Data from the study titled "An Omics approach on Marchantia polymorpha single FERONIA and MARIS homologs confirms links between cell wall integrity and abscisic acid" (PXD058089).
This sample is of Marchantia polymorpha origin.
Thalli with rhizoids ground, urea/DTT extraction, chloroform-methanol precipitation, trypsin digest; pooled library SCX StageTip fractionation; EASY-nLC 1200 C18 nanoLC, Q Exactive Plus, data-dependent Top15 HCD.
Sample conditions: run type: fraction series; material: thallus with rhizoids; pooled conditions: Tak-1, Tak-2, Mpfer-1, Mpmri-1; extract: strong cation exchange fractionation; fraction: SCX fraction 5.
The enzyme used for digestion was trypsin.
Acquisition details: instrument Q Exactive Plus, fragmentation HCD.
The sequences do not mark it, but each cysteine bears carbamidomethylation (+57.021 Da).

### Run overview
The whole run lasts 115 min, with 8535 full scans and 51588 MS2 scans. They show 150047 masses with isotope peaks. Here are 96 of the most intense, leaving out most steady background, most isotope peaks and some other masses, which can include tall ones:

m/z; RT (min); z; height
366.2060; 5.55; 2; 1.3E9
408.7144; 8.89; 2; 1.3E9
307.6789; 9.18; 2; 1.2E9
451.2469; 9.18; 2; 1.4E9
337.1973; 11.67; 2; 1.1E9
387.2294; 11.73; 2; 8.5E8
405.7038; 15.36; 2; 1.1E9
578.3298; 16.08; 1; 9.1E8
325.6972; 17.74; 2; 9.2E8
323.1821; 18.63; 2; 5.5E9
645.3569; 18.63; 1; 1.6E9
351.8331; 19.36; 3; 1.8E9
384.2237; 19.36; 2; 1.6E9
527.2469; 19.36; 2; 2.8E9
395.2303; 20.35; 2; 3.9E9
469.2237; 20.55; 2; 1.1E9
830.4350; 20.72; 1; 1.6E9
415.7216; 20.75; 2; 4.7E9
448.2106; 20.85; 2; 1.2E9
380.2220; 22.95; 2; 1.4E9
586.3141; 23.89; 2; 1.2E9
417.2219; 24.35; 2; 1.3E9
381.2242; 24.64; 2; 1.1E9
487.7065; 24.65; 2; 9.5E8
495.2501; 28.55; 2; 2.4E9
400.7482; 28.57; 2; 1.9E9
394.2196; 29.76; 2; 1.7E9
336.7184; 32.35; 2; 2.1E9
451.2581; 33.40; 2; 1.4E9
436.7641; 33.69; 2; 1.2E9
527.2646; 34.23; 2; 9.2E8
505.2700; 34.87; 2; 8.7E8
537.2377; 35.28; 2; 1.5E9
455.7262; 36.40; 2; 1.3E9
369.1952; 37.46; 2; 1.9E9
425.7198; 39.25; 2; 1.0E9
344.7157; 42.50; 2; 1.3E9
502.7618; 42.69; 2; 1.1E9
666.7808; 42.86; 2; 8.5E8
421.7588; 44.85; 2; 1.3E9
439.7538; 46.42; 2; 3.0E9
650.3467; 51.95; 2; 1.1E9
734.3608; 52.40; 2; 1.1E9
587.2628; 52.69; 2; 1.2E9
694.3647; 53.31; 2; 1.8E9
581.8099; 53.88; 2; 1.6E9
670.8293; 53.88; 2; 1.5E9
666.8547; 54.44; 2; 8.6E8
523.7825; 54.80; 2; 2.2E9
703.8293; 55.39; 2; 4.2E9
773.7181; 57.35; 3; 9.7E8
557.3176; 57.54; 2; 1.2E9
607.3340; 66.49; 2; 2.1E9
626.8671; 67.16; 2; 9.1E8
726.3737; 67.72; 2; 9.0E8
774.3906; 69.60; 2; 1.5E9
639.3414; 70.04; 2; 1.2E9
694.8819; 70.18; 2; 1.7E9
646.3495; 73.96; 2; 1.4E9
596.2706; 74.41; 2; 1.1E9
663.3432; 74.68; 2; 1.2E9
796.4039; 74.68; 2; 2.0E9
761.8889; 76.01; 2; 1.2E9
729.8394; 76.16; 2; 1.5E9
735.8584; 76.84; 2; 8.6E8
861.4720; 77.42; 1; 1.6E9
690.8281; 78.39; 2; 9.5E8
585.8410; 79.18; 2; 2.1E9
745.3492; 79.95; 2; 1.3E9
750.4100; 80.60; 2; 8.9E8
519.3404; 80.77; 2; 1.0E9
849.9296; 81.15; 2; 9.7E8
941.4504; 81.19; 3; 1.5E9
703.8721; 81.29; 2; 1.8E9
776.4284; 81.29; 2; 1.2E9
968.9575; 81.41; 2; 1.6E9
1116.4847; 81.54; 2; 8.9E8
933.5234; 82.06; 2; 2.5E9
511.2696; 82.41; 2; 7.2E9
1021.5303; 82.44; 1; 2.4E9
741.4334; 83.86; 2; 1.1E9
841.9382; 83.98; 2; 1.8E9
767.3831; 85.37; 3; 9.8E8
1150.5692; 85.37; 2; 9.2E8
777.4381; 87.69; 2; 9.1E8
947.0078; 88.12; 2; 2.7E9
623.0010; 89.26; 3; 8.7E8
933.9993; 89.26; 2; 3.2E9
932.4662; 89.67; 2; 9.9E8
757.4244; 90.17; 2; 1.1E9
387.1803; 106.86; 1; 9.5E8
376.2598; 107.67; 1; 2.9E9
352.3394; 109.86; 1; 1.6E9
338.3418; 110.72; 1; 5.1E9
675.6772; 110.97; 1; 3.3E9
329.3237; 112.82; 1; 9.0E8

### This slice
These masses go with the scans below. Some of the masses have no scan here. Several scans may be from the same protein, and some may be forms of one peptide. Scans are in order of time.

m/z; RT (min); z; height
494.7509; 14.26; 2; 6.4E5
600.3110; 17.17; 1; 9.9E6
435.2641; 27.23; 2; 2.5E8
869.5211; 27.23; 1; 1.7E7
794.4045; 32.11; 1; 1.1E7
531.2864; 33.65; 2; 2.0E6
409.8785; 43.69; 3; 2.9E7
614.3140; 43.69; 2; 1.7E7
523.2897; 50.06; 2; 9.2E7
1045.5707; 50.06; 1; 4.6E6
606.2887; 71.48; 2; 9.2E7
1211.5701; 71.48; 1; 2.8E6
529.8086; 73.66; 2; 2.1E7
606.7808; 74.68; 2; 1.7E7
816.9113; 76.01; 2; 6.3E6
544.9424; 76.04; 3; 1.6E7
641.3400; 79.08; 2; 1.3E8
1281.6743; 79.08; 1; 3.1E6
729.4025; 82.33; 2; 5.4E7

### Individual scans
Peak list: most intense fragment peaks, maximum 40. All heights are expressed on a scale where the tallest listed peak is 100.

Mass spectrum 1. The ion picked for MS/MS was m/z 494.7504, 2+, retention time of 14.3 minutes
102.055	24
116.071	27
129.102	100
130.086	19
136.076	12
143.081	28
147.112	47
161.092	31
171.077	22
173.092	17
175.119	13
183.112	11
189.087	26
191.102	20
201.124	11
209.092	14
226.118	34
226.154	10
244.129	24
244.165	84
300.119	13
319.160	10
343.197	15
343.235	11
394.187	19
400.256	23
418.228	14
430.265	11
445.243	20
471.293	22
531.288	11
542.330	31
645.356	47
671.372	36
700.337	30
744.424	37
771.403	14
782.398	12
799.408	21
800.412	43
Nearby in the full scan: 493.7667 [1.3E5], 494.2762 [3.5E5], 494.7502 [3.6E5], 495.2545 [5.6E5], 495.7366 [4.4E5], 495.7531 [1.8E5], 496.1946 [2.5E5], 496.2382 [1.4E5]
Candidate sequences: {"STEEAAGPVK": "secure, 98%"}
From: Gelsolin-like domain-containing protein (Mp_7g09750, A0AAF6BXV9)
Assigned peaks:
129.102 → y1-H2O+
147.112 → y1+
800.412 → y8+
671.372 → y7+
226.118 → AGP internal
542.330 → y6+
161.092 → a2+
189.087 → b2+
102.055 → imm(E)
400.256 → y4+
471.293 → y5+
171.077 → b2-H2O+
130.086 → y1-NH3+
300.119 → b3-H2O+
782.398 → y8-H2O+
343.235 → y3+

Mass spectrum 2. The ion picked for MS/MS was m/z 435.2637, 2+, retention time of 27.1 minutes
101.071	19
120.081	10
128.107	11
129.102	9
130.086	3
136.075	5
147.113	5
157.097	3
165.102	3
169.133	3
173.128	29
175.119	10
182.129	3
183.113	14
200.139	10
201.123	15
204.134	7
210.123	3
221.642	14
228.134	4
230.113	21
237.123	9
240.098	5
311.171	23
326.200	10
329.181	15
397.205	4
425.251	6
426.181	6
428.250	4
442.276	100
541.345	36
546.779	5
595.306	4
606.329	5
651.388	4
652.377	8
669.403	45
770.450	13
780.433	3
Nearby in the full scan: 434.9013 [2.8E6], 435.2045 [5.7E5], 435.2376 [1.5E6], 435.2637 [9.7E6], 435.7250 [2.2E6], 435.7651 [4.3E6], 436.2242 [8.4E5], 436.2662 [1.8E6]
Candidate sequences: {"VTQVPVAR": "secure, 99%"}
From: Gelsolin-like domain-containing protein (Mp_7g09750, A0AAF6BXV9)
Assigned peaks:
442.276 → y4+
669.403 → y6+
541.345 → y5+
173.128 → a2+
311.171 → b3-H2O+
230.113 → TQ internal
101.071 → imm(Q)
329.181 → b3+
201.123 → b2+
183.113 → b2-H2O+
221.642 → y4++
770.450 → y7+
175.119 → y1+
200.139 → QV-CO internal
652.377 → y6-NH3+
425.251 → y4-NH3+
228.134 → QV internal
428.250 → b4+

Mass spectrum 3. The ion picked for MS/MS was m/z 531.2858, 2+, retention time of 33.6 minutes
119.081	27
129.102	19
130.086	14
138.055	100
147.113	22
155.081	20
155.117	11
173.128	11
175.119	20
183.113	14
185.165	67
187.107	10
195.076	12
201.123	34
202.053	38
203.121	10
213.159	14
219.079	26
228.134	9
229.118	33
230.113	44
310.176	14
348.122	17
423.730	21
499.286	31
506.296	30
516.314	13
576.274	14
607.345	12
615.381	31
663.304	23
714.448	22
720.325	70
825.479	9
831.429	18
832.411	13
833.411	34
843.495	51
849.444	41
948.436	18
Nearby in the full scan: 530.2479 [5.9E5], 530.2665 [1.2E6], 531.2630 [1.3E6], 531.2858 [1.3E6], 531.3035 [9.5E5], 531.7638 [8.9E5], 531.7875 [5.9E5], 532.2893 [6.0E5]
Candidate sequences: {"AM(ox)EVVQQLK": "secure, 99%"}
From: Gelsolin-like domain-containing protein (Mp_7g09750, A0AAF6BXV9)
Assigned peaks:
843.495 → y7+
615.381 → y5+
499.286 → y4-NH3+
219.079 → b2+
147.113 → y1+
714.448 → y6+
155.081 → b2-CH4SO+
129.102 → y1-H2O+
348.122 → b3+
130.086 → y1-NH3+
516.314 → y4+
825.479 → y7-H2O+
Probably co-isolated: LDLGSGENTR/2 at m/z 531.26, with y1+ 175.119, b2+ 229.118, y5+ 576.274, y6+ 663.304, y7+ 720.325, y8+ 833.411, y9+ 948.436

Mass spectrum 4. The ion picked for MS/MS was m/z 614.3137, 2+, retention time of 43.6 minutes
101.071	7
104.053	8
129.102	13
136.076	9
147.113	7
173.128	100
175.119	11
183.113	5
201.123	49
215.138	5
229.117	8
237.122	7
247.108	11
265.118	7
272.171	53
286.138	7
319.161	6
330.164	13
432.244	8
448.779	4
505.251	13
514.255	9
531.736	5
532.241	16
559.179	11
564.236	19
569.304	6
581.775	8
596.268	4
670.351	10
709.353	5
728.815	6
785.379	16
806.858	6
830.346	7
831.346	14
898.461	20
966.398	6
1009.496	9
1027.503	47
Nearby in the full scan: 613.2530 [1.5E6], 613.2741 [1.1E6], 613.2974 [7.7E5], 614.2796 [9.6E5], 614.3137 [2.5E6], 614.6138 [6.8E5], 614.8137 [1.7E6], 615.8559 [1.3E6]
Candidate sequences: {"TVELDTHLGDK": "secure, 99%"}
From: Gelsolin-like domain-containing protein (Mp_7g09750, A0AAF6BXV9)
Assigned peaks:
173.128 → a2+
201.123 → b2+
1027.503 → y9+
898.461 → y8+
785.379 → y7+
505.251 → y9-H2O++
129.102 → y1-H2O+
330.164 → b3+
670.351 → y6+
1009.496 → y9-H2O+
514.255 → y9++
229.117 → VE internal
432.244 → y4+
147.113 → y1+
286.138 → LGD internal
319.161 → y3+
569.304 → y5+
183.113 → b2-H2O+

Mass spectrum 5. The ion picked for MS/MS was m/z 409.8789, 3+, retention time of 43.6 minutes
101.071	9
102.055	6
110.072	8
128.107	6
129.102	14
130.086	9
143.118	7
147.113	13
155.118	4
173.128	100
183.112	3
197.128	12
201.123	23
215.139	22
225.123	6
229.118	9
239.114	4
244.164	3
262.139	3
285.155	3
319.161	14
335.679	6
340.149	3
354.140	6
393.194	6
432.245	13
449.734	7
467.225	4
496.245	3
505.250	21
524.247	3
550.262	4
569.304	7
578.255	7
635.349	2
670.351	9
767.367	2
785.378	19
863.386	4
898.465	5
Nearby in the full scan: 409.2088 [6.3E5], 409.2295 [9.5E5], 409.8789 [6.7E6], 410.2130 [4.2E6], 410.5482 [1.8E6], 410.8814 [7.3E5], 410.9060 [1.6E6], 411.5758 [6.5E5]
The same neutral mass as scan 4, in a different charge state and at about the same time. Shared peaks include that scan's b2+, y1+, y3+, y4+, y5+, y6+, y7+ and y8+.
Candidate sequences: {"TVELDTHLGDK": "secure, 99%"}
From: Gelsolin-like domain-containing protein (Mp_7g09750, A0AAF6BXV9)
Assigned peaks:
173.128 → a2+
201.123 → b2+
505.250 → y9-H2O++
785.378 → y7+
129.102 → y1-H2O+
319.161 → y3+
432.245 → y4+
147.113 → y1+
130.086 → y1-NH3+
670.351 → y6+
229.118 → VE internal
110.072 → imm(H)
449.734 → y8++
569.304 → y5+
335.679 → y6++
354.140 → DTH internal
393.194 → y7++
102.055 → imm(E)
898.465 → y8+
467.225 → LDTH internal
239.114 → TH internal
285.155 → y5++
183.112 → b2-H2O+
262.139 → y2+
767.367 → y7-H2O+

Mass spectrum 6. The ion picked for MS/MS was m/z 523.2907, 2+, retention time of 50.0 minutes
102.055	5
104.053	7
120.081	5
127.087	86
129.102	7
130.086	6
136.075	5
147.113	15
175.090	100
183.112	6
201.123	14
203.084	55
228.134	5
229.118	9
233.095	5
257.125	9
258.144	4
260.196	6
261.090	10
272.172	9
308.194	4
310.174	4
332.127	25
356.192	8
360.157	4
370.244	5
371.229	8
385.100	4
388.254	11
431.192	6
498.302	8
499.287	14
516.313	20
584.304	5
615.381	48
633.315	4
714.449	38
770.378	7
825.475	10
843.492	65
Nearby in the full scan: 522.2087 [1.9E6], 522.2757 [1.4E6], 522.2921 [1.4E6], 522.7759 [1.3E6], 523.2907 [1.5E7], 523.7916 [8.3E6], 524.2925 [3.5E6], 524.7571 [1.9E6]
Against scan 3, this peptide measures about 15.99 Da lighter. Recurring here: scan 3's y1+, y4+, y5+, y6+ and y7+. Shifted by that mass: that scan's b2+ to 203.084, b3+ to 332.127.
Candidate sequences: {"AMEVVQQLK": "secure, 99%"}
From: Gelsolin-like domain-containing protein (Mp_7g09750, A0AAF6BXV9)
Assigned peaks:
175.090 → a2+
843.492 → y7+
203.084 → b2+
615.381 → y5+
714.449 → y6+
332.127 → b3+
516.313 → y4+
147.113 → y1+
499.287 → y4-NH3+
201.123 → EV-CO internal
388.254 → y3+
261.090 → ME internal
825.475 → y7-H2O+
229.118 → EV internal
257.125 → QQ internal
498.302 → y4-H2O+
356.192 → VQQ internal
371.229 → y3-NH3+
129.102 → y1-H2O+
104.053 → imm(M)
130.086 → y1-NH3+
260.196 → y2+
431.192 → b4+
102.055 → imm(E)
228.134 → VQ internal
370.244 → y3-H2O+
233.095 → ME-CO internal
308.194 → y5++
360.157 → MEV internal

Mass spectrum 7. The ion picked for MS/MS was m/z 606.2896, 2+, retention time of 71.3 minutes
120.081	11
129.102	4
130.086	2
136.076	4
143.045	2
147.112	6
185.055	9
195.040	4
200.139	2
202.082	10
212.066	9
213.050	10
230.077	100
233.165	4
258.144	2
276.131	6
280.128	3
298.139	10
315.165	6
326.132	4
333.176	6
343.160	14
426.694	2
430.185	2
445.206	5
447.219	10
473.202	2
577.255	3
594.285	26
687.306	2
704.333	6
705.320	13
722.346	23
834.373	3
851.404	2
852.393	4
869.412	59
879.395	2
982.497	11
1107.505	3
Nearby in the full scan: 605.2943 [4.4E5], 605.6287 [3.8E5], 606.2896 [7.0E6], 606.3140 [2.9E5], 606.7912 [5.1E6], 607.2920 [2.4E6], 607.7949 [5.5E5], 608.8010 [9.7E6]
Candidate sequences: {"DNIFQFNGEK": "secure, 99%"}
From: Gelsolin-like domain-containing protein (Mp_7g09750, A0AAF6BXV9)
Assigned peaks:
230.077 → b2+
869.412 → y7+
594.285 → y5+
722.346 → y6+
343.160 → b3+
705.320 → y6-NH3+
120.081 → imm(F)
982.497 → y8+
447.219 → y4+
202.082 → a2+
213.050 → b2-NH3+
212.066 → b2-H2O+
333.176 → y3+
315.165 → a3+
147.112 → y1+
276.131 → FQ internal
704.333 → y6-H2O+
129.102 → y1-H2O+
326.132 → b3-NH3+
852.393 → y7-NH3+
577.255 → y5-NH3+
851.404 → y7-H2O+
130.086 → y1-NH3+
473.202 → b4-NH3+
879.395 → b7+
426.694 → y7-NH3++
258.144 → y2-H2O+

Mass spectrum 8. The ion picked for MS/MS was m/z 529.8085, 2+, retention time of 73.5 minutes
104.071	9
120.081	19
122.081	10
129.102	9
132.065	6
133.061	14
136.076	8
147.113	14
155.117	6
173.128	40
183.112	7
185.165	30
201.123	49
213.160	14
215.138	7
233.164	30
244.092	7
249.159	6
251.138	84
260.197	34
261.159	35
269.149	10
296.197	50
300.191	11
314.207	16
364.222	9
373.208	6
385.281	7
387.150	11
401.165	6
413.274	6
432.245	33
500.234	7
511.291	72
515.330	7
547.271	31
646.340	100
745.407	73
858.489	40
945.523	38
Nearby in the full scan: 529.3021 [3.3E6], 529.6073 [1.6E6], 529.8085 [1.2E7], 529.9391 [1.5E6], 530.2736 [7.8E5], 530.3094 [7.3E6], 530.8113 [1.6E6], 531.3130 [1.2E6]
Candidate sequences: {"LSLVVDGDLK": "secure, 99%"}
From: Gelsolin-like domain-containing protein (Mp_7g09750, A0AAF6BXV9)
Assigned peaks:
646.340 → y6+
745.407 → y7+
296.197 → b3-H2O+
201.123 → b2+
858.489 → y8+
173.128 → a2+
945.523 → y9+
260.197 → y2+
432.245 → y4+
547.271 → y5+
185.165 → LV-CO internal
314.207 → b3+
147.113 → y1+
213.160 → LV internal
387.150 → VDGD internal
300.191 → SLV internal
129.102 → y1-H2O+
385.281 → a4+
183.112 → b2-H2O+
401.165 → DGDL internal
373.208 → y7++
413.274 → b4+

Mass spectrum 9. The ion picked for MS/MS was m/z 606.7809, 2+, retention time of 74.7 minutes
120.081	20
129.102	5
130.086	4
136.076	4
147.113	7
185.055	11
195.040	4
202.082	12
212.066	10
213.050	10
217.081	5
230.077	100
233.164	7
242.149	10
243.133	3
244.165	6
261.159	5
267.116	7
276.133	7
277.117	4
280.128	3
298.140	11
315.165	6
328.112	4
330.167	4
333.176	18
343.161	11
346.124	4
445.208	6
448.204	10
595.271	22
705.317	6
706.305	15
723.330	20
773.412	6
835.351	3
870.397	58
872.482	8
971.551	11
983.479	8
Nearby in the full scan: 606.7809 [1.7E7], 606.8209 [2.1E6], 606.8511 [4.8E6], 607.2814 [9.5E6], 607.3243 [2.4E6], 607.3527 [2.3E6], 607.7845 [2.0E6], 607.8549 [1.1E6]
Against scan 7, the neutral mass is about 0.98 Da heavier. The peaks in common include scan 7's b2+, b3+, y1+ and y3+. Moved by the same mass: that scan's y4+ to 448.204, y5+ to 595.271, y6+ to 723.330, y7+ to 870.397, y8+ to 983.479.
Candidate sequences: {"DNIFQFN(deam)GEK": "secure, 99%"}
From: Gelsolin-like domain-containing protein (Mp_7g09750, A0AAF6BXV9)
Assigned peaks:
230.077 → b2+
870.397 → y7+
595.271 → y5+
120.081 → imm(F)
723.330 → y6+
333.176 → y3+
706.305 → y6-NH3+
202.082 → a2+
298.140 → y5++
343.161 → b3+
212.066 → b2-H2O+
448.204 → y4+
213.050 → b2-NH3+
983.479 → y8+
147.113 → y1+
276.133 → FQ internal
233.164 → IF-CO internal
315.165 → a3+
705.317 → y6-H2O+
129.102 → y1-H2O+
261.159 → IF internal
130.086 → y1-NH3+

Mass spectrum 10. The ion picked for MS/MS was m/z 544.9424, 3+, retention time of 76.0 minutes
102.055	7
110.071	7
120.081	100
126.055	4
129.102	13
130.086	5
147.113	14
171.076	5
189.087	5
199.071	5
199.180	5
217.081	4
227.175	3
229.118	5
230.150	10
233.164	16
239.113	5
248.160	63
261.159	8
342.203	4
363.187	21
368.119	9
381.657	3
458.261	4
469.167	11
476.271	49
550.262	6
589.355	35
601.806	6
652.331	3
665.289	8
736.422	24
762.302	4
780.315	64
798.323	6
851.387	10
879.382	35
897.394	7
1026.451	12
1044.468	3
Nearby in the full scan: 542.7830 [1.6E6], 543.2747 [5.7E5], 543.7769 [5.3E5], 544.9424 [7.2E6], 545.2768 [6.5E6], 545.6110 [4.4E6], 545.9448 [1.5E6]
Candidate sequences: {"ESLTHDDVFILDTK": "secure, 99%"}
From: Gelsolin-like domain-containing protein (Mp_7g09750, A0AAF6BXV9)
Assigned peaks:
120.081 → imm(F)
780.315 → b7-H2O+
248.160 → y2+
476.271 → y4+
589.355 → y5+
879.382 → b8-H2O+
736.422 → y6+
363.187 → y3+
233.164 → FI-CO internal
147.113 → y1+
129.102 → y1-H2O+
1026.451 → b9-H2O+
469.167 → THDD internal
230.150 → y2-H2O+
368.119 → HDD internal
665.289 → b6-H2O+
261.159 → FI internal
897.394 → b8+
102.055 → a1+
110.071 → imm(H)
798.323 → b7+
550.262 → b5-H2O+
601.806 → y10++
130.086 → y1-NH3+
199.071 → b2-H2O+
199.180 → IL-CO internal
239.113 → TH internal
189.087 → a2+
229.118 → LD internal
458.261 → y4-H2O+
217.081 → b2+
342.203 → ILD internal
227.175 → IL internal
652.331 → y11++
1044.468 → b9+

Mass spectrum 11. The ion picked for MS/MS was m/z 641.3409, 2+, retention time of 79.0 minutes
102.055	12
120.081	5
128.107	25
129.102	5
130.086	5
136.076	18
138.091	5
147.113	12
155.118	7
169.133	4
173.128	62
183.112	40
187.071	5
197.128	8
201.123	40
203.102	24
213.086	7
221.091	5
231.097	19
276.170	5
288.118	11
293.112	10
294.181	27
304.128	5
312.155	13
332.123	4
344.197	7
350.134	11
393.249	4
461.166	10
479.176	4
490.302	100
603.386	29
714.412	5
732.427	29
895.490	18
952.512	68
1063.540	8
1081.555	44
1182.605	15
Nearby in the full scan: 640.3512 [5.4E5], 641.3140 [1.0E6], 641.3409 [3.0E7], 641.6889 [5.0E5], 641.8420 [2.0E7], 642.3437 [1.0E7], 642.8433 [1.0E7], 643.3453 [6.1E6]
Candidate sequences: {"VTEGYELPVFK": "secure, 99%"}
From: Gelsolin-like domain-containing protein (Mp_7g09750, A0AAF6BXV9)
Assigned peaks:
490.302 → y4+
952.512 → y8+
173.128 → a2+
1081.555 → y9+
183.112 → b2-H2O+
201.123 → b2+
603.386 → y5+
732.427 → y6+
294.181 → y2+
203.102 → TE-CO internal
231.097 → TE internal
895.490 → y7+
136.076 → imm(Y)
1182.605 → y10+
312.155 → b3-H2O+
102.055 → imm(E)
147.113 → y1+
288.118 → TEG internal
350.134 → EGY internal
293.112 → YE internal
197.128 → PV internal
1063.540 → y9-H2O+
344.197 → PVF internal
213.086 → TE-H2O internal
129.102 → y1-H2O+
714.412 → y6-H2O+
120.081 → imm(F)
221.091 → GY internal
187.071 → EG internal
130.086 → y1-NH3+
276.170 → y2-H2O+
332.123 → EGY-H2O internal
393.249 → y3+
169.133 → PV-CO internal
479.176 → EGYE internal

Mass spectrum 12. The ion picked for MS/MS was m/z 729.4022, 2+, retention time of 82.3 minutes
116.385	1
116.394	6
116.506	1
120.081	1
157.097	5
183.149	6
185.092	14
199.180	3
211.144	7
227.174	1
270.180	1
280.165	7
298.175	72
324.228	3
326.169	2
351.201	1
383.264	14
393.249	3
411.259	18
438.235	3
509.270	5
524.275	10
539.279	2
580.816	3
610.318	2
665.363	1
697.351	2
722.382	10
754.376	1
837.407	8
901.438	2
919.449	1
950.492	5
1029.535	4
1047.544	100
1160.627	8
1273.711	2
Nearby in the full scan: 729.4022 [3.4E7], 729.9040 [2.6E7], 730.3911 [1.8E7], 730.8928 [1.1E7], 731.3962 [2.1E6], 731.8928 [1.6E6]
Candidate sequences: {"SPIIPLDGGVASGFK": "secure, 99%"}
From: Gelsolin-like domain-containing protein (Mp_7g09750, A0AAF6BXV9)
Assigned peaks:
1047.544 → y11+
298.175 → b3+
411.259 → b4+
383.264 → a4+
185.092 → b2+
722.382 → y8+
524.275 → y11++
1160.627 → y12+
837.407 → y9+
280.165 → b3-H2O+
211.144 → PI internal
183.149 → PI-CO internal
509.270 → y5+
157.097 → a2+
950.492 → y10+
1029.535 → y11-H2O+
438.235 → y4+
324.228 → PII internal
393.249 → b4-H2O+
580.816 → y12++
199.180 → II-CO internal
326.169 → PLD internal
1273.711 → y13+
539.279 → PLDGGV internal
270.180 → a3+
351.201 → y3+
120.081 → imm(F)
227.174 → II internal
665.363 → y7+

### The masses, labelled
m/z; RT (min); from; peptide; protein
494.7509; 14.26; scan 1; STEEAAGPVK; Gelsolin-like domain-containing protein (A0AAF6BXV9)
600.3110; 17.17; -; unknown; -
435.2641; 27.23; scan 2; VTQVPVAR; Gelsolin-like domain-containing protein (A0AAF6BXV9)
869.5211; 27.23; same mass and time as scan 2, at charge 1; VTQVPVAR; Gelsolin-like domain-containing protein (A0AAF6BXV9)
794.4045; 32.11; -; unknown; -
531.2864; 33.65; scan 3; AM(ox)EVVQQLK; Gelsolin-like domain-containing protein (A0AAF6BXV9)
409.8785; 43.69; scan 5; TVELDTHLGDK; Gelsolin-like domain-containing protein (A0AAF6BXV9)
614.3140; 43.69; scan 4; TVELDTHLGDK; Gelsolin-like domain-containing protein (A0AAF6BXV9)
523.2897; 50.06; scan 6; AMEVVQQLK; Gelsolin-like domain-containing protein (A0AAF6BXV9)
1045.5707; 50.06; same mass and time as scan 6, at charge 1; AMEVVQQLK; Gelsolin-like domain-containing protein (A0AAF6BXV9)
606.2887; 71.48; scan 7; DNIFQFNGEK; Gelsolin-like domain-containing protein (A0AAF6BXV9)
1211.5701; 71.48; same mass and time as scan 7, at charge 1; DNIFQFNGEK; Gelsolin-like domain-containing protein (A0AAF6BXV9)
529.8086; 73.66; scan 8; LSLVVDGDLK; Gelsolin-like domain-containing protein (A0AAF6BXV9)
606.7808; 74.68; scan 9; DNIFQFN(deam)GEK; Gelsolin-like domain-containing protein (A0AAF6BXV9)
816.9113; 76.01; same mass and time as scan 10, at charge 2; ESLTHDDVFILDTK; Gelsolin-like domain-containing protein (A0AAF6BXV9)
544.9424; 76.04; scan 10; ESLTHDDVFILDTK; Gelsolin-like domain-containing protein (A0AAF6BXV9)
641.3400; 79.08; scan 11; VTEGYELPVFK; Gelsolin-like domain-containing protein (A0AAF6BXV9)
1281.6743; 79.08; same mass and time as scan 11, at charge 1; VTEGYELPVFK; Gelsolin-like domain-containing protein (A0AAF6BXV9)
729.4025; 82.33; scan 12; SPIIPLDGGVASGFK; Gelsolin-like domain-containing protein (A0AAF6BXV9)

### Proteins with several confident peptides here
- Scans 1, 2, 3, 4, 5, 6, 7, 8, 9, 10, 11 and 12: 9 peptides of Gelsolin-like domain-containing protein (Mp_7g09750, A0AAF6BXV9). These scans cover residues 82-92, 113-127, 150-181, 190-198, 237-256 and 320-330 of its 343 residues.